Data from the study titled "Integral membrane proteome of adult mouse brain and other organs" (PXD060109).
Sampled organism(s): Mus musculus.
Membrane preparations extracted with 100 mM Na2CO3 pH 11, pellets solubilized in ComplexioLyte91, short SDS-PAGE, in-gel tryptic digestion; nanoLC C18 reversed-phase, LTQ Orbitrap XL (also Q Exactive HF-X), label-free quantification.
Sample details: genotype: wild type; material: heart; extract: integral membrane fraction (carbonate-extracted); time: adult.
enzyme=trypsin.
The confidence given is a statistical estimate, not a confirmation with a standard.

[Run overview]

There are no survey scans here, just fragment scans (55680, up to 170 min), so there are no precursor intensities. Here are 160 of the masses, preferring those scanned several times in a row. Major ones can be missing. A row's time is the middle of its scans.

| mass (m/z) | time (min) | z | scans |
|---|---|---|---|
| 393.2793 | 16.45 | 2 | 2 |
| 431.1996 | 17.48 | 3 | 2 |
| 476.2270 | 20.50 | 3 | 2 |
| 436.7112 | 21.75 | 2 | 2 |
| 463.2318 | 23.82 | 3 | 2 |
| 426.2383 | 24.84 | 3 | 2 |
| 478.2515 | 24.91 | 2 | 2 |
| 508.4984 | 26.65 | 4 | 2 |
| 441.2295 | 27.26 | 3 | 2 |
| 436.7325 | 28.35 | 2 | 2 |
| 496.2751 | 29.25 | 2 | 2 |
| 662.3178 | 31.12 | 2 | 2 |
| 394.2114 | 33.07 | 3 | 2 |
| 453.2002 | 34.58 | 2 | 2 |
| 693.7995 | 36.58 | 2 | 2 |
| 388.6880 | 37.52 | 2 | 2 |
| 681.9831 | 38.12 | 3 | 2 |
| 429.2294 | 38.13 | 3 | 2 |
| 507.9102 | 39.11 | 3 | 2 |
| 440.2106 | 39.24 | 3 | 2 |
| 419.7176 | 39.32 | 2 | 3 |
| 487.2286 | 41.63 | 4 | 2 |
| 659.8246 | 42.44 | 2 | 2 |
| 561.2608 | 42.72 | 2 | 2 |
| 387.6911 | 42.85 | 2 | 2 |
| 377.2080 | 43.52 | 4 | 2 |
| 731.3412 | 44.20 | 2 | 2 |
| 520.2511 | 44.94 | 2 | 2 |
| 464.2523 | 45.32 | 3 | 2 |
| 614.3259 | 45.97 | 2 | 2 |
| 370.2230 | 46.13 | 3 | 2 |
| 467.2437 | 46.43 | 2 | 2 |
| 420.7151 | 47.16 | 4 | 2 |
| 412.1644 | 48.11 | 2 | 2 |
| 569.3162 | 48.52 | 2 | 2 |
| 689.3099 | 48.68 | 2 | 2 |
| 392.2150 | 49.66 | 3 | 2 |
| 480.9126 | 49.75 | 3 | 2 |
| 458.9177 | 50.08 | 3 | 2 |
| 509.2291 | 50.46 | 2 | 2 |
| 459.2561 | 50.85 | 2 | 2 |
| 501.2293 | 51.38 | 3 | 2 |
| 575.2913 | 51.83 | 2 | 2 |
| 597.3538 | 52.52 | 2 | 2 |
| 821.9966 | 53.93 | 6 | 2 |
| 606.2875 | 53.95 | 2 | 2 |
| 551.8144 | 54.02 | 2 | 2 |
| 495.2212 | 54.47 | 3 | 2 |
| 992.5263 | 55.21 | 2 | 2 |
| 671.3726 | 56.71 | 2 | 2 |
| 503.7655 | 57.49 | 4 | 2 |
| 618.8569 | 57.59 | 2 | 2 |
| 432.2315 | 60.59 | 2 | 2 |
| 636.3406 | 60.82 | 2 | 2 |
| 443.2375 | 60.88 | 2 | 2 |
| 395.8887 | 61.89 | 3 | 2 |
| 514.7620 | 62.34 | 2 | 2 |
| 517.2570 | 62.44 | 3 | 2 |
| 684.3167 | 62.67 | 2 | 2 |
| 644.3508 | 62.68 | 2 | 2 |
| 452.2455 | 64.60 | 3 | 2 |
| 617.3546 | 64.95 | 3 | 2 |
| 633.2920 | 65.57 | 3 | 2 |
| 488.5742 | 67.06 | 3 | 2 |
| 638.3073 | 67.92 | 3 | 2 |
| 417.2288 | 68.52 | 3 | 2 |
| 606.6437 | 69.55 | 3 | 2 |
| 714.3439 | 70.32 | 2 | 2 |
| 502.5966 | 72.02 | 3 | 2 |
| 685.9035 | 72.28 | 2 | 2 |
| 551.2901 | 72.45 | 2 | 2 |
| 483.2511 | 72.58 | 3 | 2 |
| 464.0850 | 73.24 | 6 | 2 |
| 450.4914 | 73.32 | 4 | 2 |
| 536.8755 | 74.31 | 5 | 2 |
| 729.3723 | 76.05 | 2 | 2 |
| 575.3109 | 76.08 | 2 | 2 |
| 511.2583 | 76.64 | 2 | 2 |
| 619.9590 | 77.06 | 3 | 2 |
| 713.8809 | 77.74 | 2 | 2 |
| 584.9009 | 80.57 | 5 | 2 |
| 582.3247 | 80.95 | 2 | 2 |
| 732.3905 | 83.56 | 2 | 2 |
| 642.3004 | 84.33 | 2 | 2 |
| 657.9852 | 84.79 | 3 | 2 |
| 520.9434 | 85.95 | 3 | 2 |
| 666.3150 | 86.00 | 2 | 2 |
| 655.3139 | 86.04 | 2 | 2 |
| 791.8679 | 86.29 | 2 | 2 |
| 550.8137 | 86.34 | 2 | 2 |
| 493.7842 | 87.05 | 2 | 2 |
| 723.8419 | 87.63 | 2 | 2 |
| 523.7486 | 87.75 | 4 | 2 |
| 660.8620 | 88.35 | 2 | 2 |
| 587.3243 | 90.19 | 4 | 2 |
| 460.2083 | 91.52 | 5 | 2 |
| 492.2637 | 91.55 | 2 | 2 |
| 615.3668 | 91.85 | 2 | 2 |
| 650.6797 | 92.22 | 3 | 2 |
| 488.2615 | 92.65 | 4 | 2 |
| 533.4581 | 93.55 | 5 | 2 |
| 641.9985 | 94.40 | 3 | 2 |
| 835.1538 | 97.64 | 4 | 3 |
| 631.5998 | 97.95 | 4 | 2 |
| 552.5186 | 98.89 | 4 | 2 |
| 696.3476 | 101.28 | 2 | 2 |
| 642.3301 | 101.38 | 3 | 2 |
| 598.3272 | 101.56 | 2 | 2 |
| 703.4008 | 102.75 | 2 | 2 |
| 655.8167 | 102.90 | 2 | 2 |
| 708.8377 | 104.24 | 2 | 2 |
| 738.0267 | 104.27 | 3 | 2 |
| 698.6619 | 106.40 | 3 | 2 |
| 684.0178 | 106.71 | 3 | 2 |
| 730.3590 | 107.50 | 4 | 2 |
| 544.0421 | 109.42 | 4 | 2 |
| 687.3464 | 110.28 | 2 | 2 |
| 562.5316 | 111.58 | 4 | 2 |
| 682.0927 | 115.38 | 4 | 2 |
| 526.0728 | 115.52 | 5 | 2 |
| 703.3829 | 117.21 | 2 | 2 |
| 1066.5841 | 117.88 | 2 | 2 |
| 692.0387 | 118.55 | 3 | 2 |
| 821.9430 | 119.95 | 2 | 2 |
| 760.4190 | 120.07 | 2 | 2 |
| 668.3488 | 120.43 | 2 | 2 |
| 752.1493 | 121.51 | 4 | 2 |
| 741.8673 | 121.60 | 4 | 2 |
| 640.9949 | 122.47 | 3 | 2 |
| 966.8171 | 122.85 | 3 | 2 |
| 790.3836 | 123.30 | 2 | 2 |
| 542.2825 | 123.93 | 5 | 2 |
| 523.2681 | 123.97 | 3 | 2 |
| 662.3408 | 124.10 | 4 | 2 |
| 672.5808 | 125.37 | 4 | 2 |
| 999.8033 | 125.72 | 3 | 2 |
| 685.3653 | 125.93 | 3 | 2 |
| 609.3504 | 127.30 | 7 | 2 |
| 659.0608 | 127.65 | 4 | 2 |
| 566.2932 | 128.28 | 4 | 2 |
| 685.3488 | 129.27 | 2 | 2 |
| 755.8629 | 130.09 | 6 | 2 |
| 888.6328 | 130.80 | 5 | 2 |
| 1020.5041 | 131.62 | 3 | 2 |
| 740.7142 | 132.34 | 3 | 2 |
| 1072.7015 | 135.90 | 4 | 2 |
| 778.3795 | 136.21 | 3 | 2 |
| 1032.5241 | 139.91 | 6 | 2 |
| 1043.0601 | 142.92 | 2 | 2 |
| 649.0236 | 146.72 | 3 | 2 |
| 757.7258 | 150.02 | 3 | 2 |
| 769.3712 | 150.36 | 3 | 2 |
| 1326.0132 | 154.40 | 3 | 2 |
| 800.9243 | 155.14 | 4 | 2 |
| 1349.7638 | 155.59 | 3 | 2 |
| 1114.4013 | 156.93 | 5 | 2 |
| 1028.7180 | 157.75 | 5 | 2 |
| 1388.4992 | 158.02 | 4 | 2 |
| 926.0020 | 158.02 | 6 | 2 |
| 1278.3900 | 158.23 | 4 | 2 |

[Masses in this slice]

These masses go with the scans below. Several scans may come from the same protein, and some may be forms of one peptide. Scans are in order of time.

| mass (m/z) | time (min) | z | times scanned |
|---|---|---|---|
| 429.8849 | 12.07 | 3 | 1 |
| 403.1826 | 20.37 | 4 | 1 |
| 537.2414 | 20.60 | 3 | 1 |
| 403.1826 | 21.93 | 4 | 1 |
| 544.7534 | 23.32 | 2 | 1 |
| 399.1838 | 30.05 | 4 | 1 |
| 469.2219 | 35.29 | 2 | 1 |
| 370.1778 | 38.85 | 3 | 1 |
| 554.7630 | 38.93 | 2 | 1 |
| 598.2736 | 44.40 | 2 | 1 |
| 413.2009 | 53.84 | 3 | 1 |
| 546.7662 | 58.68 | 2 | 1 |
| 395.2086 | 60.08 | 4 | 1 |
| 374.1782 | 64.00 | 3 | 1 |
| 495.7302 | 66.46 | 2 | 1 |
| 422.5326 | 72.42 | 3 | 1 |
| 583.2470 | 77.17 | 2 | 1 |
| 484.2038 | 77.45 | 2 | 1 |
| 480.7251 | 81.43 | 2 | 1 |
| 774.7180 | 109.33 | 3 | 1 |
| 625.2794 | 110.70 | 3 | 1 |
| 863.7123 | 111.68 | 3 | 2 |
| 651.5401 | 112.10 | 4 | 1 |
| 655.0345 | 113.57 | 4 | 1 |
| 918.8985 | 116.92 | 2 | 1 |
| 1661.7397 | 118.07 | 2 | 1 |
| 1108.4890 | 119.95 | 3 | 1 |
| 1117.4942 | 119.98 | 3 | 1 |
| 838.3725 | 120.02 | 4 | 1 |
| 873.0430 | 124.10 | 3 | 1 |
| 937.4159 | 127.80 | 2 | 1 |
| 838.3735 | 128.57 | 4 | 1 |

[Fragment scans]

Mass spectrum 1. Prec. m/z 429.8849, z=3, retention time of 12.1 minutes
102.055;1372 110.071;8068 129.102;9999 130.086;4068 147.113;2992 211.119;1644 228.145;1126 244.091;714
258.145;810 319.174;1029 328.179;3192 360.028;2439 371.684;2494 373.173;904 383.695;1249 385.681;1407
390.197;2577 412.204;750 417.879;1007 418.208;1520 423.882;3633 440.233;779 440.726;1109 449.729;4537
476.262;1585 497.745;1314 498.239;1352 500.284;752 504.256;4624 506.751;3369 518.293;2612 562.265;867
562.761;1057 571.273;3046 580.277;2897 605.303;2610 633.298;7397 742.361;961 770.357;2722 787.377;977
Proposed peptide: ARFEEHKNEK (prob. 0.99)
Ions assigned: y1 +K = 147.11, y3 +NE = 390.20, y4 +K = 518.29, y5^2+ +H = 328.18, b2 +AR = 228.15, b4 +FE = 504.26, b5 +E = 633.30, b6 +H = 770.36, b6^2+ = 385.68, b7^2+ +K = 449.73, b8^2+ +N = 506.75, b9^2+ +E = 571.27, y1-18 = 129.10, y1-17 = 130.09, y2-18 = 258.15, y3-17 = 373.17, y4-18 = 500.28, y5-18^2+ = 319.17, y6-18^2+ = 383.70, b2-17 = 211.12, b7-18^2+ = 440.73, b8-18^2+ = 497.75, b8-17^2+ = 498.24, b9-18^2+ = 562.27, b9-17^2+ = 562.76, a4 = 476.26, a5 = 605.30, a6 = 742.36, prec-18^3+ = 423.88, internal-NE = 244.09, Imm-E = 102.06, Imm-H = 110.07

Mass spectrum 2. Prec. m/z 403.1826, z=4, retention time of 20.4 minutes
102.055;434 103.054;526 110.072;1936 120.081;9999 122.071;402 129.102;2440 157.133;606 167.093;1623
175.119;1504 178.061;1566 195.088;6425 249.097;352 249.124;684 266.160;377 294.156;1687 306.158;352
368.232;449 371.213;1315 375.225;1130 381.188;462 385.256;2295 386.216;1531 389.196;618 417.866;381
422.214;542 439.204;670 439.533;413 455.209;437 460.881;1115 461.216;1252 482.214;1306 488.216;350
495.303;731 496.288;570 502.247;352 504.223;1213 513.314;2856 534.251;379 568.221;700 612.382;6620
Proposed peptide: FEEHKNEKDM(ox)MR (prob. 0.80); alternatively FEEHKNEKDMM(ox)R (prob. 0.10)
Ions assigned for the first candidate: y1 +R = 175.12, y2 +M = 306.16, y4 +DM(ox) = 568.22, y8^2+ = 534.25, y11^3+ +EEH = 488.22, y3-64 = 389.20, y4-64 = 504.22, a2 = 249.12, Imm-E = 102.06, Imm-H = 110.07, Imm-F = 120.08

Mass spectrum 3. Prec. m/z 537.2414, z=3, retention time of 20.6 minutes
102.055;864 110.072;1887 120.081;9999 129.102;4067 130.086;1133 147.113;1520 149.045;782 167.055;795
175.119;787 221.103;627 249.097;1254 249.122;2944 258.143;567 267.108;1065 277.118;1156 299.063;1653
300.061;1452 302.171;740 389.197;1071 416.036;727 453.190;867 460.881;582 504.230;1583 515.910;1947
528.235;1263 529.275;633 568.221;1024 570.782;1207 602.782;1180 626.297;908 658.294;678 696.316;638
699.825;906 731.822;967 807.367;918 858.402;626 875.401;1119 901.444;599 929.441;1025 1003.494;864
Proposed peptide: FEEHKNEKDM(ox)MR (prob. 0.50); alternatively FEEHKNEKDMM(ox)R (prob. 0.50)
Ions assigned for the first candidate: y1 +R = 175.12, y3 +M(ox)M = 453.19, y4 +D = 568.22, y5 +K = 696.32, y9^2+ = 602.78, y11^2+ +EE = 731.82, b2 +FE = 277.12, y3-64 = 389.20, y7-64 = 875.40, y8-64 = 1003.49, y9-64^2+ = 570.78, y10-18^2+ = 658.29, y11-64^2+ = 699.83, a2 = 249.12, prec-64^3+ = 515.91, internal-EH-18 = 249.10, internal-EK = 258.14, internal-EH = 267.11, Imm-E = 102.06, Imm-H = 110.07, Imm-F = 120.08

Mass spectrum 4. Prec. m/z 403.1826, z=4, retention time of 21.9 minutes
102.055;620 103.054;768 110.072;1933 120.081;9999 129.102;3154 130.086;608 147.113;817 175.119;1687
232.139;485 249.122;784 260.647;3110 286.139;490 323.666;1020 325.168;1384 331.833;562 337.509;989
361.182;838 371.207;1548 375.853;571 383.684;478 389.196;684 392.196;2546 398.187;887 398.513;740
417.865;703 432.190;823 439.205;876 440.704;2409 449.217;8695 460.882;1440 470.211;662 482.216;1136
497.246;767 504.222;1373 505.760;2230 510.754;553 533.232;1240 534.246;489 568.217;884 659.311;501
Proposed peptide: FEEHKNEKDM(ox)MR (prob. 0.50); alternatively FEEHKNEKDMM(ox)R (prob. 0.40)
Ions assigned for the first candidate: y1 +R = 175.12, y4 +DM(ox)M = 568.22, y7^2+ +NEK = 470.21, y8^2+ +K = 534.25, y3-64 = 389.20, y4-64 = 504.22, a2 = 249.12, Imm-E = 102.06, Imm-H = 110.07, Imm-F = 120.08

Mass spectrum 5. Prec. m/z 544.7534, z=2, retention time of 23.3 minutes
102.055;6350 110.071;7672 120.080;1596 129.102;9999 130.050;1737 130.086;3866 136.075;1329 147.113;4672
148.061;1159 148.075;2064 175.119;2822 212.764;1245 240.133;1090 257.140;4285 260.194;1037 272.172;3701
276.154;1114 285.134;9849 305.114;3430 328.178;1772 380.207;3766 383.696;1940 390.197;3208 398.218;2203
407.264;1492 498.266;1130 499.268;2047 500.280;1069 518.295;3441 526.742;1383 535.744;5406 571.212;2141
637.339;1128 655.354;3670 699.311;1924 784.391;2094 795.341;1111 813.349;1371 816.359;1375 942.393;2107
Compared with scan 1, this peptide measures about 199.14 Da lighter. Recurring here: scan 1's y1, y3, y4 and y5^2+. Shifted by that mass: scan 1's b4 to 305.11 (b2 here), b6 to 571.21 (b4 here).
Proposed peptide: (fo)-FEEHKNEK (prob. 0.90)
Ions assigned: y1 +K = 147.11, y2 +E = 276.15, y3 +N = 390.20, y4 +K = 518.30, y5 +H = 655.35, y5^2+ = 328.18, y6 +E = 784.39, b2 +(fo)-FE = 305.11, b4 +EH = 571.21, b5 +K = 699.31, b6 +N = 813.35, b7 +E = 942.39, y1-18 = 129.10, y1-17 = 130.09, y4-18 = 500.28, y5-18 = 637.34, y6-18^2+ = 383.70, b6-18 = 795.34, a1 = 148.08, prec-18^2+ = 535.74, Imm-E = 102.06, Imm-H = 110.07, Imm-F = 120.08

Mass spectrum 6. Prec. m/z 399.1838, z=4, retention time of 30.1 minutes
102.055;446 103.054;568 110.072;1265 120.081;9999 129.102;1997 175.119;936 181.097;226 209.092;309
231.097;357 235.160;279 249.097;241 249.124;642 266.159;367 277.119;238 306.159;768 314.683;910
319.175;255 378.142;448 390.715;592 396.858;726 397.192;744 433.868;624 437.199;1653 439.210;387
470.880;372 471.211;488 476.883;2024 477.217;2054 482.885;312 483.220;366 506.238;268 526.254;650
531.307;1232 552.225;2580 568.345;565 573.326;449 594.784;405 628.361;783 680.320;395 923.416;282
Proposed peptide: FEEHKNEKDMMR (prob. 0.99)
Ions assigned: y1 +R = 175.12, y2 +M = 306.16, y3 +M = 437.20, y4 +D = 552.23, y5 +K = 680.32, y8^2+ +KNE = 526.25, y9^2+ +H = 594.78, y9^3+ = 396.86, y11^3+ +EE = 482.89, b2 +FE = 277.12, a2 = 249.12, internal-HK = 266.16, Imm-E = 102.06, Imm-H = 110.07, Imm-F = 120.08, y9^3+ isotope = 397.19, y11^3+ isotope = 483.22

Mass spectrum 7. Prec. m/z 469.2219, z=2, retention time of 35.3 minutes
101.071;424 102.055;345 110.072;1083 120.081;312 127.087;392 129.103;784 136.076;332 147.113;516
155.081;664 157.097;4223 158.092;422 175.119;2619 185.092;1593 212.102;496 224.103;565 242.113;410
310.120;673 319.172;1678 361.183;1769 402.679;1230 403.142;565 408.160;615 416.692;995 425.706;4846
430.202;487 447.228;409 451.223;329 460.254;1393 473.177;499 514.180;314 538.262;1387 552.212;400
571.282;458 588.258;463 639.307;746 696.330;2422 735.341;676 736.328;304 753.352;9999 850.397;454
Proposed peptide: SPGGTSFER (prob. 0.99)
Ions assigned: y1 +R = 175.12, y3 +FE = 451.22, y4 +S = 538.26, y5 +T = 639.31, y6 +G = 696.33, y7 +G = 753.35, y8 +P = 850.40, y8^2+ = 425.71, b2 +SP = 185.09, b3 +G = 242.11, y1-17 = 158.09, y7-18 = 735.34, y7-17 = 736.33, b3-18 = 224.10, a2 = 157.10, internal-PG-28 = 127.09, internal-PG = 155.08, internal-PGG = 212.10, Imm-E = 102.06, Imm-F = 120.08

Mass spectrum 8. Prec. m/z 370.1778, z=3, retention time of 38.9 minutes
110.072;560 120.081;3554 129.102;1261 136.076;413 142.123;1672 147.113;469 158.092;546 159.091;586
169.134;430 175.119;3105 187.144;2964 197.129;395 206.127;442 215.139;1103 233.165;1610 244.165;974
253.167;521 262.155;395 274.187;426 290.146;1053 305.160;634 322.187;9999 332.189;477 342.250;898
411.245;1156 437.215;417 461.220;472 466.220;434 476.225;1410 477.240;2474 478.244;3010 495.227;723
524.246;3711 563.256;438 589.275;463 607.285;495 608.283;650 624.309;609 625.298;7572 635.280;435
Proposed peptide: LRM(ox)ESWDR (prob. 0.90)
Ions assigned: y1 +R = 175.12, y2 +D = 290.15, y3 +W = 476.23, y4 +S = 563.26, y1-17 = 158.09, b2-17 = 253.17, Imm-W = 159.09

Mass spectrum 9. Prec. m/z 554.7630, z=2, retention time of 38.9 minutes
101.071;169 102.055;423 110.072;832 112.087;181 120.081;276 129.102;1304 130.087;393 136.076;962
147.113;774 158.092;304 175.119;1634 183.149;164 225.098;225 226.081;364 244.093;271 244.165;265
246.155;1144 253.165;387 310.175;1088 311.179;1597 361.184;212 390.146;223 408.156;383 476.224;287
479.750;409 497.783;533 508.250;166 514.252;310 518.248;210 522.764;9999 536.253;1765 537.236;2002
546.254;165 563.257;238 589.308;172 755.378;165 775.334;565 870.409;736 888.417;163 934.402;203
The same neutral mass as scan 8, at another charge and at about the same time. Recurring here: that scan's y1, y3 and y4.
Proposed peptide: LRM(ox)ESWDR (prob. 0.90)
Ions assigned: y1 +R = 175.12, y3 +WD = 476.22, y4 +S = 563.26, b7 = 934.40, y1-17 = 158.09, y6-64 = 775.33, b2-17 = 253.17, b7-64 = 870.41, prec-64^2+ = 522.76, prec-17^2+ = 546.25, Imm-E = 102.06, Imm-R-17 = 112.09

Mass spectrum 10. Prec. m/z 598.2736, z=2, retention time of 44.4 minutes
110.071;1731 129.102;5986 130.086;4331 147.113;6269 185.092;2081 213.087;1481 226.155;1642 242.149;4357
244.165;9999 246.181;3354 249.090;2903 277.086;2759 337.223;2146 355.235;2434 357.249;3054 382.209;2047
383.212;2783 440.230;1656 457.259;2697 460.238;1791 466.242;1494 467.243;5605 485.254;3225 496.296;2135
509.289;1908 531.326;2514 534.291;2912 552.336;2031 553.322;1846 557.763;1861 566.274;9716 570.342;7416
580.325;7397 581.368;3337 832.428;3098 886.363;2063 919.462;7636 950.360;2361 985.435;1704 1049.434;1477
Proposed peptide: M(ox)ESWDREVK (prob. 0.99)
Ions assigned: y1 +K = 147.11, y2 +V = 246.18, y4 +RE = 531.33, y6 +WD = 832.43, y7 +S = 919.46, y7^2+ = 460.24, b2 +M(ox)E = 277.09, b7 = 950.36, b8 +V = 1049.43, y1-18 = 129.10, y1-17 = 130.09, b2-64 = 213.09, b7-64 = 886.36, b8-64 = 985.44, a2 = 249.09, prec-64^2+ = 566.27

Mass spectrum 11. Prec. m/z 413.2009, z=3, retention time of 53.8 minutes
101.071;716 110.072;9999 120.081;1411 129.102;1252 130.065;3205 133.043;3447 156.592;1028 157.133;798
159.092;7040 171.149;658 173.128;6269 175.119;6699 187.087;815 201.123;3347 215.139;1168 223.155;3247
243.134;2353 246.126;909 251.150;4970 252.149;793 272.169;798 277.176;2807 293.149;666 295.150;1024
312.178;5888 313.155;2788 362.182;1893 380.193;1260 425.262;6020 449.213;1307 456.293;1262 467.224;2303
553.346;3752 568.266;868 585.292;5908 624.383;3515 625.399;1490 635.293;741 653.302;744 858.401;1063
Proposed peptide: HLESWC(cam)IHR (prob. 0.99)
Ions assigned: y1 +R = 175.12, y2 +H = 312.18, y2^2+ = 156.59, y3 +I = 425.26, y4 +C(cam) = 585.29, y4^2+ = 293.15, y6 +SW = 858.40, b2 +HL = 251.15, b3 +E = 380.19, b4 +S = 467.22, b5 +W = 653.30, y2-17 = 295.15, y4-17 = 568.27, b3-18 = 362.18, b4-18 = 449.21, b5-18 = 635.29, a2 = 223.16, internal-LE-28 = 215.14, internal-LE = 243.13, Imm-H = 110.07, Imm-C(cam) = 133.04, Imm-W = 159.09

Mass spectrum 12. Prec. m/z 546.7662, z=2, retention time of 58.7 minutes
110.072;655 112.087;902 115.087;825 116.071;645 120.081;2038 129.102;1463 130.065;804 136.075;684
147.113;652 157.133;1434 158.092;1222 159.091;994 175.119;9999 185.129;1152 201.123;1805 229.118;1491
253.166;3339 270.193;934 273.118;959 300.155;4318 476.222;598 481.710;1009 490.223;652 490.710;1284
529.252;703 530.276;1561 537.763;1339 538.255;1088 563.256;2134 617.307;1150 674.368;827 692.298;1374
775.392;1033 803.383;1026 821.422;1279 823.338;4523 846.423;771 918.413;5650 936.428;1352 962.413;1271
Relative to scan 9, this peptide measures about 15.99 Da lighter. The peaks in common include that scan's y1, y3 and y4. Shifted by that mass: scan 9's b7 to 918.41.
Proposed peptide: LRMESWDR (prob. 0.99)
Ions assigned: y1 +R = 175.12, y3 +WD = 476.22, y4 +S = 563.26, y5 +E = 692.30, y6 +M = 823.34, y7^2+ +R = 490.22, b2 +LR = 270.19, b4 +ME = 530.28, b5 +S = 617.31, b6 +W = 803.38, b7 +D = 918.41, y1-17 = 158.09, y2-17 = 273.12, y7-17 = 962.41, y7-17^2+ = 481.71, b2-17 = 253.17, b5-18^2+ = 300.16, a6 = 775.39, prec-18^2+ = 537.76, prec-17^2+ = 538.26, Imm-R-17 = 112.09, Imm-W = 159.09

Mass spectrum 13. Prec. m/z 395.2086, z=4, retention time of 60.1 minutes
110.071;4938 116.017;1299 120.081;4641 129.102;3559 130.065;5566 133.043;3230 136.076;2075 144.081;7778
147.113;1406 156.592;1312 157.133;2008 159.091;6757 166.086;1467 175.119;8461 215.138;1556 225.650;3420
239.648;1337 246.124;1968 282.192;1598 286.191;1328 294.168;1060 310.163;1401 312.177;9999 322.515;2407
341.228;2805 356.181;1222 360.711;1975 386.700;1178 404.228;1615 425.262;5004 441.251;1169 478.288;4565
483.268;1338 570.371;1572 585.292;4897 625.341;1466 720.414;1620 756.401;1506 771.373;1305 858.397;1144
Compared with scan 11, the neutral mass is about 340.22 Da heavier. Shared peaks include that scan's y1, y2, y2^2+, y3, y4 and y6. Moved by the same mass: scan 11's b3 to 720.41 (b6 here).
Proposed peptide: ALRHLESWC(cam)IHR (prob. 0.99)
Ions assigned: y1 +R = 175.12, y2 +H = 312.18, y2^2+ = 156.59, y3 +I = 425.26, y4 +C(cam) = 585.29, y5 +W = 771.37, y6 +S = 858.40, b3 +ALR = 341.23, b4 +H = 478.29, b4^2+ = 239.65, b6 +LE = 720.41, b6^2+ = 360.71, b7^2+ +S = 404.23, y2-18 = 294.17, a2 = 157.13, Imm-H = 110.07, Imm-C(cam) = 133.04, Imm-W = 159.09

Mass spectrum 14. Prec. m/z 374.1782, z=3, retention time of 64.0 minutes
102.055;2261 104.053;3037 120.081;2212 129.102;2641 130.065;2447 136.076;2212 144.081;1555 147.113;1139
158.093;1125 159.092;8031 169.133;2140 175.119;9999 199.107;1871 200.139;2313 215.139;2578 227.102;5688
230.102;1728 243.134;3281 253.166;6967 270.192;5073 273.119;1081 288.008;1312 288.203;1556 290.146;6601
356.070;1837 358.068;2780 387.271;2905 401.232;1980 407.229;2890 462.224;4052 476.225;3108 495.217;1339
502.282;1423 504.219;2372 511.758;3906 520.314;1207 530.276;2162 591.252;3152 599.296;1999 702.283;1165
Compared with scan 12, this peptide measures about 27.99 Da heavier. Recurring here: that scan's b2, b4, y1 and y3. Moved by the same mass, divided by the ion's charge: that scan's y4 to 591.25, y7^2+ to 504.22.
Proposed peptide: LRMES(fo)WDR (prob. 0.85)
Ions assigned: y1 +R = 175.12, y2 +D = 290.15, y3 +W = 476.23, y4 +S(fo) = 591.25, y7^2+ +RME = 504.22, b2 +LR = 270.19, b3 +M = 401.23, b4 +E = 530.28, y1-17 = 158.09, y2-17 = 273.12, y3-17^2+ = 230.10, y5-18 = 702.28, y7-18^2+ = 495.22, b2-17 = 253.17, a4 = 502.28, Imm-E = 102.06, Imm-M = 104.05, Imm-W = 159.09

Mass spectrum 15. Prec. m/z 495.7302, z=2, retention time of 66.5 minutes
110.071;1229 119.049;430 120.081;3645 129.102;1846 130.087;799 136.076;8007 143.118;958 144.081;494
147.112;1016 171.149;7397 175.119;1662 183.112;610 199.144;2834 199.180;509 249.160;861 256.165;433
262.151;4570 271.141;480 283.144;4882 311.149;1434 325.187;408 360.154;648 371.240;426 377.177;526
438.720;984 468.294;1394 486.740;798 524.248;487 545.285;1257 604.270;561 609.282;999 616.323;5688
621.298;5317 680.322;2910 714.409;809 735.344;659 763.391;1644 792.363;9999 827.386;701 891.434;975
Proposed peptide: YFAC(pam)LM(ox)R (prob. 0.75)
Ions assigned: y1 +R = 175.12, y4 +C(pam)LM(ox) = 609.28, y5 +A = 680.32, y6 +F = 827.39, y3-64 = 371.24, y4-64 = 545.29, y5-64 = 616.32, y6-64 = 763.39, a2 = 283.14, Imm-F = 120.08, Imm-Y = 136.08

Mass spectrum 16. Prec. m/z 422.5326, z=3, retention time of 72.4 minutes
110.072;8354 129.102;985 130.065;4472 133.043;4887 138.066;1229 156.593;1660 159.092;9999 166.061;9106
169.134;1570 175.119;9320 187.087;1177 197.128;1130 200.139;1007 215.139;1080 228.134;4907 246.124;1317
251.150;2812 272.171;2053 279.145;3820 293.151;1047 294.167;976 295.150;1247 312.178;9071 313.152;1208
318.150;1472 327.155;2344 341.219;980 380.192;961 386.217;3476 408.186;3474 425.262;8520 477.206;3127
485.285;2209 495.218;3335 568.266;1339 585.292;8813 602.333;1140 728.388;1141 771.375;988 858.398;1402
Against scan 11, the neutral mass is about 28.00 Da heavier. Recurring here: that scan's y1, y2, y2^2+, y3, y4, y4^2+ and y6. Moved by the same mass: that scan's b2 to 279.15, b3 to 408.19, b4 to 495.22.
Proposed peptide: (fo)-HLESWC(cam)IHR (prob. 0.85)
Ions assigned: y1 +R = 175.12, y2 +H = 312.18, y2^2+ = 156.59, y3 +I = 425.26, y4 +C(cam) = 585.29, y4^2+ = 293.15, y5 +W = 771.38, y6 +S = 858.40, b1 +(fo)-H = 166.06, b2 +L = 279.15, b3 +E = 408.19, b4 +S = 495.22, y2-18 = 294.17, y2-17 = 295.15, y4-17 = 568.27, b4-18 = 477.21, a1 = 138.07, a2 = 251.15, a3 = 380.19, Imm-H = 110.07, Imm-C(cam) = 133.04, Imm-W = 159.09

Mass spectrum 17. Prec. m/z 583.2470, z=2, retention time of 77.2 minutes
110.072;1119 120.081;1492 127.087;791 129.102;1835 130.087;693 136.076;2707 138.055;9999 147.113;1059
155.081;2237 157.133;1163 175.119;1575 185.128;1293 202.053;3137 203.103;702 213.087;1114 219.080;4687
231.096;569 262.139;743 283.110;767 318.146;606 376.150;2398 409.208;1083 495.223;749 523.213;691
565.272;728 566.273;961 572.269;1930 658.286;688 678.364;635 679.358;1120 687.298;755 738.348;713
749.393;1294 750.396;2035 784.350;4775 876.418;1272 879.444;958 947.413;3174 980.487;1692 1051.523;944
Proposed peptide: AM(ox)YPDYFS(fo)K (prob. 0.90)
Ions assigned: y1 +K = 147.11, y2 +S(fo) = 262.14, y3 +F = 409.21, y4 +Y = 572.27, y5 +D = 687.30, y6 +P = 784.35, y7 +Y = 947.41, b2 +AM(ox) = 219.08, y1-18 = 129.10, y1-17 = 130.09, b2-64 = 155.08, b3-64 = 318.15, internal-YPD = 376.15, Imm-F = 120.08, Imm-Y = 136.08

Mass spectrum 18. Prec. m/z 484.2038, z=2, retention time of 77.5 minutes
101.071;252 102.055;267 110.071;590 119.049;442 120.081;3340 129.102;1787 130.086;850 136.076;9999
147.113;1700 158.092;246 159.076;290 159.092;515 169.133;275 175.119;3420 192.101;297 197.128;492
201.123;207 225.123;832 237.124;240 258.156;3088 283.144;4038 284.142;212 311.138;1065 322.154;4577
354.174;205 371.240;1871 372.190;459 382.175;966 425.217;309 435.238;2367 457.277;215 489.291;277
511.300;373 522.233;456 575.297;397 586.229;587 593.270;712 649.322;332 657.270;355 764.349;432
Proposed peptide: YFAC(triox)LM(ox)R (prob. 0.90)
Ions assigned: y1 +R = 175.12, y2 +M(ox) = 322.15, y3 +L = 435.24, y4 +C(triox) = 586.23, y5 +A = 657.27, b2 +YF = 311.14, b3 +A = 382.18, y1-17 = 158.09, y2-64 = 258.16, y3-64 = 371.24, y4-64 = 522.23, y5-64 = 593.27, a2 = 283.14, Imm-F = 120.08, Imm-Y = 136.08

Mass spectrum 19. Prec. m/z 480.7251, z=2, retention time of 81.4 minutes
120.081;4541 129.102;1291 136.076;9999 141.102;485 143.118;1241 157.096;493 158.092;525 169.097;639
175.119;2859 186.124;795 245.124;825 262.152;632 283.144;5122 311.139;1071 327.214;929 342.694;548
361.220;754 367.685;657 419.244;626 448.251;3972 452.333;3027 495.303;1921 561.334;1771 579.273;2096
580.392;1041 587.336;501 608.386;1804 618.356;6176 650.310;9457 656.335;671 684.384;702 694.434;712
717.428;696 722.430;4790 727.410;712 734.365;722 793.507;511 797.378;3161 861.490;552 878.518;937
Relative to scan 18, this peptide measures about 6.96 Da lighter. The peaks in common include that scan's b2 and y1. Shifted by that mass: scan 18's y4 to 579.27, y5 to 650.31.
Proposed peptide: YFAC(cam)LMR (prob. 0.99)
Ions assigned: y1 +R = 175.12, y3 +LM = 419.24, y4 +C(cam) = 579.27, y5 +A = 650.31, y6 +F = 797.38, b2 +YF = 311.14, y1-17 = 158.09, a2 = 283.14, Imm-F = 120.08, Imm-Y = 136.08

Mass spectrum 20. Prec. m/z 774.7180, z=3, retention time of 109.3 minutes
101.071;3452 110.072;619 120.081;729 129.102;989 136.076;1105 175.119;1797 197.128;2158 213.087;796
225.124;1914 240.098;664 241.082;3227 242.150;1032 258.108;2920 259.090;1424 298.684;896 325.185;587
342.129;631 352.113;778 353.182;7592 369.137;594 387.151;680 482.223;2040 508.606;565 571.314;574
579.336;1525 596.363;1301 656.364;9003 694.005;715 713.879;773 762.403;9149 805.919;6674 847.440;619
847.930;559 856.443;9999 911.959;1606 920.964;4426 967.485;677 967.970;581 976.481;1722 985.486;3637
Proposed peptide: (pyro)-QLQEETSPDGIMTEALPPARR (prob. 0.99)
Ions assigned: y1 +R = 175.12, y5 = 596.36, y5^2+ = 298.68, y10^2+ = 571.31, y12^2+ +GI = 656.36, y13^2+ +D = 713.88, y14^2+ +P = 762.40, y15^2+ +S = 805.92, y16^2+ +T = 856.44, y17^2+ +E = 920.96, y18^2+ +E = 985.49, b2 +(pyro)-QL = 225.12, b3 +Q = 353.18, b4 +E = 482.22, y5-17 = 579.34, y16-18^2+ = 847.44, y16-17^2+ = 847.93, y17-18^2+ = 911.96, y18-18^2+ = 976.48, a2 = 197.13, a3 = 325.19, internal-PD = 213.09, internal-QE-18 = 240.10, internal-EE-18 = 241.08, internal-LQ = 242.15, internal-QE = 258.11, internal-EE = 259.09, internal-QEE = 387.15, Imm-Q = 101.07

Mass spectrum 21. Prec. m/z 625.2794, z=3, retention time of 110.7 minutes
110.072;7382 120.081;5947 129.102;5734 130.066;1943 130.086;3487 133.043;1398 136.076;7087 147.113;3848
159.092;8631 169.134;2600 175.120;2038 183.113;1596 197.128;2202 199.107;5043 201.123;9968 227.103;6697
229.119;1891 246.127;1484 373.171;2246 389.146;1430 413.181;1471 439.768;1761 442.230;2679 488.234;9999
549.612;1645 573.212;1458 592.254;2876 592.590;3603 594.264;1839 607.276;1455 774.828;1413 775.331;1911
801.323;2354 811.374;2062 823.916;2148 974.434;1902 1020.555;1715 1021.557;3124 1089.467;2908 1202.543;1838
Proposed peptide: VPEWC(cam)LDYWHPS(fo)EK (prob. 0.85)
Ions assigned: y1 +K = 147.11, y4 +PS(fo)E = 488.23, y6 +WH = 811.37, y7 +Y = 974.43, y8 +D = 1089.47, y9 +L = 1202.54, y11^2+ +WC(cam) = 774.83, y13^3+ +PE = 592.25, b2 +VP = 197.13, y1-18 = 129.10, y1-17 = 130.09, y2-17^2+ = 130.07, y3-18 = 373.17, y5-18 = 607.28, a2 = 169.13, internal-PE-28 = 199.11, internal-LD-28 = 201.12, internal-PE = 227.10, internal-LD = 229.12, internal-C(cam)LD = 389.15, internal-PEW = 413.18, internal-PEWC(cam) = 573.21, internal-PEWC(cam)LD = 801.32, Imm-H = 110.07, Imm-C(cam) = 133.04, Imm-Y = 136.08, Imm-W = 159.09, y13^3+ isotope = 592.59, y11^2+ isotope = 775.33

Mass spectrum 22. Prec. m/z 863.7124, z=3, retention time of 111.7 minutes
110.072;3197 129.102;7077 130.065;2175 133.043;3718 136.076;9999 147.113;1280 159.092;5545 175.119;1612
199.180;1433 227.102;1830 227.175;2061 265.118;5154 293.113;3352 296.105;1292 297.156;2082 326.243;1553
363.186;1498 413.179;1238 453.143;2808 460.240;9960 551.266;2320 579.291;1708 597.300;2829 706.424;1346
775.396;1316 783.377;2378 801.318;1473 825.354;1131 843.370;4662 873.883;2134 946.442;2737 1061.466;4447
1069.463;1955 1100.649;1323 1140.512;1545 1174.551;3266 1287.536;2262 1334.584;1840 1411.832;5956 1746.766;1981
Proposed peptide: YEC(cam)YKVPEWC(cam)LDYWHPSEK (prob. 0.99)
Ions assigned: y1 +K = 147.11, y3 +SE = 363.19, y4 +P = 460.24, y5 +H = 597.30, y6 +W = 783.38, y7 +Y = 946.44, y8 +D = 1061.47, y9 +L = 1174.55, y10 +C(cam) = 1334.58, y12^2+ +EW = 825.35, y13 +P = 1746.77, y13^2+ = 873.88, b2 +YE = 293.11, b3 +C(cam) = 453.14, b6 +YKV = 843.37, b8 +PE = 1069.46, y1-18 = 129.10, y5-18 = 579.29, b6-18^2+ = 413.18, a2 = 265.12, internal-PE = 227.10, internal-C(cam)YKV = 551.27, internal-PEWC(cam)LD = 801.32, Imm-H = 110.07, Imm-C(cam) = 133.04, Imm-Y = 136.08, Imm-W = 159.09

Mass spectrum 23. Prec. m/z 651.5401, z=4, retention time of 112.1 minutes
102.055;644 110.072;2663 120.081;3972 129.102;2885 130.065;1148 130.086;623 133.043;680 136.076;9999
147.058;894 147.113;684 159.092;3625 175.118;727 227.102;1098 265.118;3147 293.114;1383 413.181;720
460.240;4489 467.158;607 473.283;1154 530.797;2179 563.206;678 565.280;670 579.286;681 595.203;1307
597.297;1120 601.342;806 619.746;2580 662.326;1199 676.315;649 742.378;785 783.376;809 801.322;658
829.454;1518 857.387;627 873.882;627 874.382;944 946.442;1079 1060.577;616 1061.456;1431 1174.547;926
Compared with scan 22, this peptide measures about 14.02 Da heavier. Recurring here: that scan's y1, y4, y5, y6, y7, y8, y9 and y13^2+. Moved by the same mass: scan 22's b3 to 467.16, b6 to 857.39.
Proposed peptide: YEC(pam)YKVPEWC(cam)LDYWHPSEK (prob. 0.90)
Ions assigned: y1 +K = 147.11, y4 +PSE = 460.24, y5 +H = 597.30, y6 +W = 783.38, y7 +Y = 946.44, y8 +D = 1061.46, y9 +L = 1174.55, y13^2+ = 873.88, b2 +YE = 293.11, b3 +C(pam) = 467.16, b6 +YKV = 857.39, y1-18 = 129.10, y1-17 = 130.09, y5-18 = 579.29, a2 = 265.12, internal-PE = 227.10, internal-PEW = 413.18, internal-C(pam)YKV = 565.28, internal-PEWC(cam)LD = 801.32, Imm-E = 102.06, Imm-H = 110.07, Imm-C(cam) = 133.04, Imm-Y = 136.08, Imm-W = 159.09, y13^2+ isotope = 874.38

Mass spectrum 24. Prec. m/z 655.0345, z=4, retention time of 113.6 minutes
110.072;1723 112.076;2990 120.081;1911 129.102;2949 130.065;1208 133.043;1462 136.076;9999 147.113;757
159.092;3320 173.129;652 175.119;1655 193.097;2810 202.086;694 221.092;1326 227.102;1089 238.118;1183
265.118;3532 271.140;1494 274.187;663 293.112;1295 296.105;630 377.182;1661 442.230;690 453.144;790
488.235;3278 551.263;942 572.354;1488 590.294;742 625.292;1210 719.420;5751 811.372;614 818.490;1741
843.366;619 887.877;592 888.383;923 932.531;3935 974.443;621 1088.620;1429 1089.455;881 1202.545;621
Relative to scan 22, the neutral mass is about 27.99 Da heavier. The peaks in common include scan 22's b2, b3, b6 and y1. Moved by the same mass: that scan's y4 to 488.24, y5 to 625.29, y6 to 811.37, y7 to 974.44, y8 to 1089.46.
Proposed peptide: YEC(cam)YKVPEWC(cam)LDYWHPS(fo)EK (prob. 0.85)
Ions assigned: y1 +K = 147.11, y4 +PS(fo)E = 488.24, y5 +H = 625.29, y6 +W = 811.37, y7 +Y = 974.44, y8 +D = 1089.46, y9 +L = 1202.55, y13^2+ = 887.88, b2 +YE = 293.11, b3 +C(cam) = 453.14, b6 +YKV = 843.37, y1-18 = 129.10, a2 = 265.12, internal-PE = 227.10, internal-C(cam)YKV = 551.26, Imm-H = 110.07, Imm-C(cam) = 133.04, Imm-Y = 136.08, Imm-W = 159.09, y13^2+ isotope = 888.38

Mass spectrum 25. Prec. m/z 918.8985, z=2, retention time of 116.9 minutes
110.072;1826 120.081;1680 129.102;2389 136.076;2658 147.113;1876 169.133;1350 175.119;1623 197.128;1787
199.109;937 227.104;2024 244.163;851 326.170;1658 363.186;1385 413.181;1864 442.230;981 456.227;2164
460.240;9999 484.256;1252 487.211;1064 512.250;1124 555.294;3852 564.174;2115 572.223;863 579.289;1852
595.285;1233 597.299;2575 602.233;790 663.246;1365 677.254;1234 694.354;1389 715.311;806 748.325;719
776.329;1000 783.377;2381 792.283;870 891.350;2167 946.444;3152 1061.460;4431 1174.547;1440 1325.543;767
Against scan 22, the neutral mass is about 752.33 Da lighter. Recurring here: scan 22's y1, y3, y4, y5, y6, y7, y8 and y9.
Proposed peptide: VPEWC(triox)LDYWHPSEK (prob. 0.90)
Ions assigned: y1 +K = 147.11, y3 +SE = 363.19, y4 +P = 460.24, y5 +H = 597.30, y6 +W = 783.38, y7 +Y = 946.44, y8 +D = 1061.46, y9 +L = 1174.55, y10 +C(triox) = 1325.54, b2 +VP = 197.13, b3 +E = 326.17, b4 +W = 512.25, b5 +C(triox) = 663.25, b6 +L = 776.33, b7 +D = 891.35, y1-18 = 129.10, y4-18 = 442.23, y5-18 = 579.29, a2 = 169.13, a4 = 484.26, internal-PE-28 = 199.11, internal-PE = 227.10, internal-PEW = 413.18, internal-YWH = 487.21, internal-PEWC(triox) = 564.17, internal-DYWH = 602.23, internal-PEWC(triox)L = 677.25, internal-PEWC(triox)LD = 792.28, Imm-H = 110.07, Imm-Y = 136.08

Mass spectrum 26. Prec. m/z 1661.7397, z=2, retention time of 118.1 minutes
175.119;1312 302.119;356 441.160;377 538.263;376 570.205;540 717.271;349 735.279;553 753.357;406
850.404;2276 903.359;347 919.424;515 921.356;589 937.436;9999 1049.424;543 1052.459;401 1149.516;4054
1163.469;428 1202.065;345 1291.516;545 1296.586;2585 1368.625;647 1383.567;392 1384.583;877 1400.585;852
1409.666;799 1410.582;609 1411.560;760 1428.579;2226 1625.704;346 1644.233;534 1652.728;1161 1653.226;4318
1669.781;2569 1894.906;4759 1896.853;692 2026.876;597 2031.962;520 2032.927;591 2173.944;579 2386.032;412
Relative to scan 7, the neutral mass is about 2385.04 Da heavier. Recurring here: scan 7's y1, y4, y7 and y8.
Proposed peptide: EAEEEFWQNQHPQPYIFPDSPGGTSFER (prob. 0.99)
Ions assigned: y1 +R = 175.12, y4 +SFE = 538.26, y7 +GGT = 753.36, y8 +P = 850.40, y9 +S = 937.44, y10 +D = 1052.46, y11 +P = 1149.52, y12 +F = 1296.59, y13 +I = 1409.67, y15 +PY = 1669.78, y17 +PQ = 1894.91, y18 +H = 2031.96, b6 = 735.28, b7 +W = 921.36, b8 +Q = 1049.42, b9 +N = 1163.47, b10 +Q = 1291.52, b11 +H = 1428.58, b16 = 2026.88, b17 +F = 2173.94, b19 +PD = 2386.03, y9-18 = 919.42, b4-18 = 441.16, b5-18 = 570.21, b6-18 = 717.27, b7-18 = 903.36, b11-18 = 1410.58, b11-17 = 1411.56, b24-17^2+ = 1384.58, a11 = 1400.59, prec-18^2+ = 1652.73, prec-17^2+ = 1653.23

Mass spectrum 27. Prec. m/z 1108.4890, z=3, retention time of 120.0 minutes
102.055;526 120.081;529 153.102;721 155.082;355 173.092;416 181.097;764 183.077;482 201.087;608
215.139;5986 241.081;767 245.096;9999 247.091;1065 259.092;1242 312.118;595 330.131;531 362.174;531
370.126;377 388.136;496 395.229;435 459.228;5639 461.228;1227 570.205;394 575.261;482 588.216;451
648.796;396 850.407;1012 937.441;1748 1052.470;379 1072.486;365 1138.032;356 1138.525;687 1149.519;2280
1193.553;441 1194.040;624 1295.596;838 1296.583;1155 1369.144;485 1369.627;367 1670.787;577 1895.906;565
Proposed peptide: EAEEEFWQNQHPQ(deam)PYIFPDSPGGTSFER (prob. 0.35); alternatively EAEEEFWQN(deam)QHPQPYIFPDSPGGTSFER (prob. 0.30); alternatively EAEEEFWQNQ(deam)HPQPYIFPDSPGGTSFER (prob. 0.10)
Ions assigned for the first candidate: y8 = 850.41, y9 +S = 937.44, y10 +D = 1052.47, y11 +P = 1149.52, y11^2+ = 575.26, y12 +F = 1296.58, y12^2+ = 648.80, y17 = 1895.91, y20^2+ +NQH = 1138.03, b2 +EA = 201.09, b3 +E = 330.13, b5 +EE = 588.22, b19^2+ = 1194.04, y19-17^2+ = 1072.49, y21-17^2+ = 1193.55, b2-18 = 183.08, b3-18 = 312.12, b5-18 = 570.21, a1 = 102.06, a2 = 173.09, internal-EEE-18 = 370.13, internal-EEE = 388.14, Imm-F = 120.08, y20^2+ isotope = 1138.53

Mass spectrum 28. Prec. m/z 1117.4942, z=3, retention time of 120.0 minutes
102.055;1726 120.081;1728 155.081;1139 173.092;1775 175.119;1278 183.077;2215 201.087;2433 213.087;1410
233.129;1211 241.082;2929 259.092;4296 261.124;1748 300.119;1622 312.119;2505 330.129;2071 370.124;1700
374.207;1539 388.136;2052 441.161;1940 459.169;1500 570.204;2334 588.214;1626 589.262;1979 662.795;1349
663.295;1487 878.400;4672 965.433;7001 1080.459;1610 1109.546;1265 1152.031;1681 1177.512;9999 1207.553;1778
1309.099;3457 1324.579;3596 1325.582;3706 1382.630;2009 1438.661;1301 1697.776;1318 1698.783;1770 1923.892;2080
Proposed peptide: EAEEEFWQNQHPQPYIFPDSPGGTS(fo)FER (prob. 0.25); alternatively EAEEEFWQNQHPQPYIFPDSPGGT(fo)SFER (prob. 0.15)
Ions assigned for the first candidate: y1 +R = 175.12, y8 = 878.40, y9 +S = 965.43, y10 +D = 1080.46, y11 +P = 1177.51, y11^2+ = 589.26, y12 +F = 1324.58, y12^2+ = 662.80, y15 +PYI = 1697.78, b2 +EA = 201.09, b3 +E = 330.13, b4 +E = 459.17, b5 +E = 588.21, b2-18 = 183.08, b3-18 = 312.12, b4-18 = 441.16, b5-18 = 570.20, a1 = 102.06, a2 = 173.09, internal-PG = 155.08, internal-PD = 213.09, internal-PY-28 = 233.13, internal-EE-18 = 241.08, internal-EE = 259.09, internal-PY = 261.12, internal-PDS = 300.12, internal-EEE-18 = 370.12, internal-PYI = 374.21, internal-EEE = 388.14, Imm-F = 120.08, y12^2+ isotope = 663.30, y12 isotope = 1325.58, y15 isotope = 1698.78

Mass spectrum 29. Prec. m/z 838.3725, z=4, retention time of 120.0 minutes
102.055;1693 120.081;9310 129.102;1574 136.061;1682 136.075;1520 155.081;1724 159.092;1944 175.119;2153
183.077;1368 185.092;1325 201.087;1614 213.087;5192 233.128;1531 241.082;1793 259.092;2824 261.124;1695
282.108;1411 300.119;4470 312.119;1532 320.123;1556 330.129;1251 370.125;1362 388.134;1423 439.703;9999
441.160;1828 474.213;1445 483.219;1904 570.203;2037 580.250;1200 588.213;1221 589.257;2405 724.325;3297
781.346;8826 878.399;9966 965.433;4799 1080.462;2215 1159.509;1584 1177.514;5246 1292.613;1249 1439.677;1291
Proposed peptide: EAEEEFWQNQHPQPYIFPDSPGGTS(fo)FER (prob. 0.25); alternatively EAEEEFWQNQHPQPYIFPDSPGGT(fo)SFER (prob. 0.15)
Ions assigned for the first candidate: y1 +R = 175.12, y6 = 724.33, y7 +G = 781.35, y8 +P = 878.40, y8^2+ = 439.70, y9 +S = 965.43, y9^2+ = 483.22, y10 +D = 1080.46, y11 +P = 1177.51, y11^2+ = 589.26, b2 +EA = 201.09, b3 +E = 330.13, b5 +EE = 588.21, y9-18^2+ = 474.21, y11-18 = 1159.51, y11-18^2+ = 580.25, b2-18 = 183.08, b3-18 = 312.12, b4-18 = 441.16, b5-18 = 570.20, a1 = 102.06, internal-PG = 155.08, internal-SP = 185.09, internal-PD = 213.09, internal-PY-28 = 233.13, internal-EE-18 = 241.08, internal-EE = 259.09, internal-PY = 261.12, internal-PDS-18 = 282.11, internal-PDS = 300.12, internal-EEE-18 = 370.13, internal-EEE = 388.13, Imm-F = 120.08, Imm-Y = 136.08, Imm-W = 159.09

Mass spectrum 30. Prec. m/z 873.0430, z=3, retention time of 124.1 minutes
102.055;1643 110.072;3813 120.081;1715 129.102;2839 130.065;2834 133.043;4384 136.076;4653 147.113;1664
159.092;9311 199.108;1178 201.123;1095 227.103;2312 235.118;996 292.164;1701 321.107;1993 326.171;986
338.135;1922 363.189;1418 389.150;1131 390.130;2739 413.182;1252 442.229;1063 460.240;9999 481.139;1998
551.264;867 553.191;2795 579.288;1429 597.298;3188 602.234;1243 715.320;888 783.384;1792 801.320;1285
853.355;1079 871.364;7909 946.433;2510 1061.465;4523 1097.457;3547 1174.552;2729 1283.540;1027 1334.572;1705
Against scan 22, this peptide measures about 27.99 Da heavier. Shared peaks include scan 22's y3, y4, y5, y6, y7, y8, y9 and y10. Moved by the same mass: scan 22's b2 to 321.11, b3 to 481.14, b6 to 871.36, b8 to 1097.46.
Proposed peptide: (fo)-YEC(cam)YKVPEWC(cam)LDYWHPSEK (prob. 0.85)
Ions assigned: y1 +K = 147.11, y3 +SE = 363.19, y4 +P = 460.24, y5 +H = 597.30, y6 +W = 783.38, y7 +Y = 946.43, y8 +D = 1061.47, y9 +L = 1174.55, y10 +C(cam) = 1334.57, b2 +(fo)-YE = 321.11, b3 +C(cam) = 481.14, b6 +YKV = 871.36, b8 +PE = 1097.46, b9 +W = 1283.54, y1-18 = 129.10, y4-18 = 442.23, y5-18 = 579.29, b6-18 = 853.36, internal-PE-28 = 199.11, internal-PE = 227.10, internal-HP = 235.12, internal-YK = 292.16, internal-VPE = 326.17, internal-C(cam)LD = 389.15, internal-PEW = 413.18, internal-C(cam)YKV = 551.26, internal-DYWH = 602.23, internal-PEWC(cam)LD = 801.32, Imm-E = 102.06, Imm-H = 110.07, Imm-C(cam) = 133.04, Imm-Y = 136.08, Imm-W = 159.09

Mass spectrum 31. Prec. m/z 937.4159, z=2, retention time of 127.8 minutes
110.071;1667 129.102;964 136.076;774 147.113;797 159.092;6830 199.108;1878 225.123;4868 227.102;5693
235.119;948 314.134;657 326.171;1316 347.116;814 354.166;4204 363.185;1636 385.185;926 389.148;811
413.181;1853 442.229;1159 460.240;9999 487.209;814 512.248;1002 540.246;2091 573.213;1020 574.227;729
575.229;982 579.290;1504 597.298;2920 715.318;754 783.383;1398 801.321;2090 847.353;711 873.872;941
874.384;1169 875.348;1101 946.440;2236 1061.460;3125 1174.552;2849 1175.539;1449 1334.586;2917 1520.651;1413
Compared with scan 30, this peptide measures about 743.29 Da lighter. Recurring here: that scan's y3, y4, y5, y6, y7, y8, y9 and y10. Moved by the same mass: scan 30's b8 to 354.17 (b3 here), b9 to 540.25 (b4 here).
Proposed peptide: (fo)-VPEWC(cam)LDYWHPSEK (prob. 0.90)
Ions assigned: y1 +K = 147.11, y3 +SE = 363.19, y4 +P = 460.24, y5 +H = 597.30, y6 +W = 783.38, y7 +Y = 946.44, y8 +D = 1061.46, y9 +L = 1174.55, y10 +C(cam) = 1334.59, y11 +W = 1520.65, y13^2+ +PE = 873.87, b2 +(fo)-VP = 225.12, b3 +E = 354.17, b4 +W = 540.25, y1-18 = 129.10, y4-18 = 442.23, y5-18 = 579.29, a3 = 326.17, a4 = 512.25, internal-PE-28 = 199.11, internal-PE = 227.10, internal-HP = 235.12, internal-PSE = 314.13, internal-WC(cam) = 347.12, internal-C(cam)LD = 389.15, internal-PEW = 413.18, internal-YWH = 487.21, internal-PEWC(cam) = 573.21, internal-WC(cam)LD = 575.23, internal-PEWC(cam)LD = 801.32, Imm-H = 110.07, Imm-Y = 136.08, Imm-W = 159.09

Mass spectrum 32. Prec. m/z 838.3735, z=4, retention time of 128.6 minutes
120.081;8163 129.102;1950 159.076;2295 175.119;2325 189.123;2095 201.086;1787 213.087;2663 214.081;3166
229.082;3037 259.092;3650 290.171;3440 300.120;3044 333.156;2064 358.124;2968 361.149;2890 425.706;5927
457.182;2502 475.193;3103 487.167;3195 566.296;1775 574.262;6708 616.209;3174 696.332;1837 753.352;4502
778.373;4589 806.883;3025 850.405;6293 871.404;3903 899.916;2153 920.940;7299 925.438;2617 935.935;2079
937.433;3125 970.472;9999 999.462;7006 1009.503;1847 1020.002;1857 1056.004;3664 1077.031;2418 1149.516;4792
Proposed peptide: (fo)-EAEEEFWQNQHPQPYIFPDSPGGTSFER (prob. 0.40)
Ions assigned: y1 +R = 175.12, y6 = 696.33, y7 +G = 753.35, y8 +P = 850.41, y8^2+ = 425.71, y9 +S = 937.43, y11 +PD = 1149.52, b2 +(fo)-EA = 229.08, b3 +E = 358.12, b4 +E = 487.17, b5 +E = 616.21, a2 = 201.09, internal-PDS = 300.12, Imm-F = 120.08

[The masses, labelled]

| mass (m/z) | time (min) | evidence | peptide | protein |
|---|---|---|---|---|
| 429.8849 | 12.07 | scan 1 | ARFEEHKNEK | Ndufb9 |
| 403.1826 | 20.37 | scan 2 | FEEHKNEKDM(ox)MR (site uncertain) | Ndufb9 |
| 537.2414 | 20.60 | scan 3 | FEEHKNEKDM(ox)MR (site uncertain) | Ndufb9 |
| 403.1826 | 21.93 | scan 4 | FEEHKNEKDM(ox)MR (site uncertain) | Ndufb9 |
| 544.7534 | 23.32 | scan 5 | (fo)-FEEHKNEK | Ndufb9 |
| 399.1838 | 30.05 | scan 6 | FEEHKNEKDMMR | Ndufb9 |
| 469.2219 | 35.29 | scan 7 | SPGGTSFER | Ndufb9 |
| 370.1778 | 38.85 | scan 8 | LRM(ox)ESWDR | Ndufb9 |
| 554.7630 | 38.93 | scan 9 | LRM(ox)ESWDR | Ndufb9 |
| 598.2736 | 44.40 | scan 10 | M(ox)ESWDREVK | Ndufb9 |
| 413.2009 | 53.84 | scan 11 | HLESWC(cam)IHR | Ndufb9 |
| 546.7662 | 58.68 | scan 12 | LRMESWDR | Ndufb9 |
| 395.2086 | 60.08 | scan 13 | ALRHLESWC(cam)IHR | Ndufb9 |
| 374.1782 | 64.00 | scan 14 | LRMES(fo)WDR | Ndufb9 |
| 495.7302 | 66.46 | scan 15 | YFAC(pam)LM(ox)R (uncertain) | Ndufb9, if the peptide is right |
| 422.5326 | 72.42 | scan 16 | (fo)-HLESWC(cam)IHR | Ndufb9 |
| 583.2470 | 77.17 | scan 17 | AM(ox)YPDYFS(fo)K | Ndufb9 |
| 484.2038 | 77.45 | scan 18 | YFAC(triox)LM(ox)R | Ndufb9 |
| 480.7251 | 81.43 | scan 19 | YFAC(cam)LMR | Ndufb9 |
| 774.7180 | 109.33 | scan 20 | (pyro)-QLQEETSPDGIMTEALPPARR | Ndufb9 |
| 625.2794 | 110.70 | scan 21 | VPEWC(cam)LDYWHPS(fo)EK | Ndufb9 |
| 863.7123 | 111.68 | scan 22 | YEC(cam)YKVPEWC(cam)LDYWHPSEK | Ndufb9 |
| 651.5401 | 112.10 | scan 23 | YEC(pam)YKVPEWC(cam)LDYWHPSEK | Ndufb9 |
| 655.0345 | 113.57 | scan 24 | YEC(cam)YKVPEWC(cam)LDYWHPS(fo)EK | Ndufb9 |
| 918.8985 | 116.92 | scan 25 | VPEWC(triox)LDYWHPSEK | Ndufb9 |
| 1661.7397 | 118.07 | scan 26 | EAEEEFWQNQHPQPYIFPDSPGGTSFER | Ndufb9 |
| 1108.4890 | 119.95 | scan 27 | EAEEEFWQNQHPQ(deam)PYIFPDSPGGTSFER (only a guess) | Ndufb9, if the peptide is right |
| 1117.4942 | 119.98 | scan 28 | EAEEEFWQNQHPQPYIFPDSPGGTS(fo)FER (only a guess) | Ndufb9, if the peptide is right |
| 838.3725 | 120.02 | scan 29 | EAEEEFWQNQHPQPYIFPDSPGGTS(fo)FER (only a guess) | Ndufb9, if the peptide is right |
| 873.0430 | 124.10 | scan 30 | (fo)-YEC(cam)YKVPEWC(cam)LDYWHPSEK | Ndufb9 |
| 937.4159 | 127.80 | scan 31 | (fo)-VPEWC(cam)LDYWHPSEK | Ndufb9 |
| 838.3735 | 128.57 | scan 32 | (fo)-EAEEEFWQNQHPQPYIFPDSPGGTSFER (only a guess) | Ndufb9, if the peptide is right |

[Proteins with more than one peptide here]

- Scans 1, 2, 3, 4, 5, 6, 7, 8, 9, 10, 11, 12, 13, 14, 16, 17, 18, 19, 20, 21, 22, 23, 24, 25, 26, 30 and 31: 14 peptides of NADH dehydrogenase [ubiquinone] 1 beta subcomplex subunit 9 (Ndufb9, Q9CQJ8). These scans cover residues 23-34, 39-59, 66-121 and 128-159 of its 179 residues. Scans 15, 27, 28, 29 and 32 may belong here too.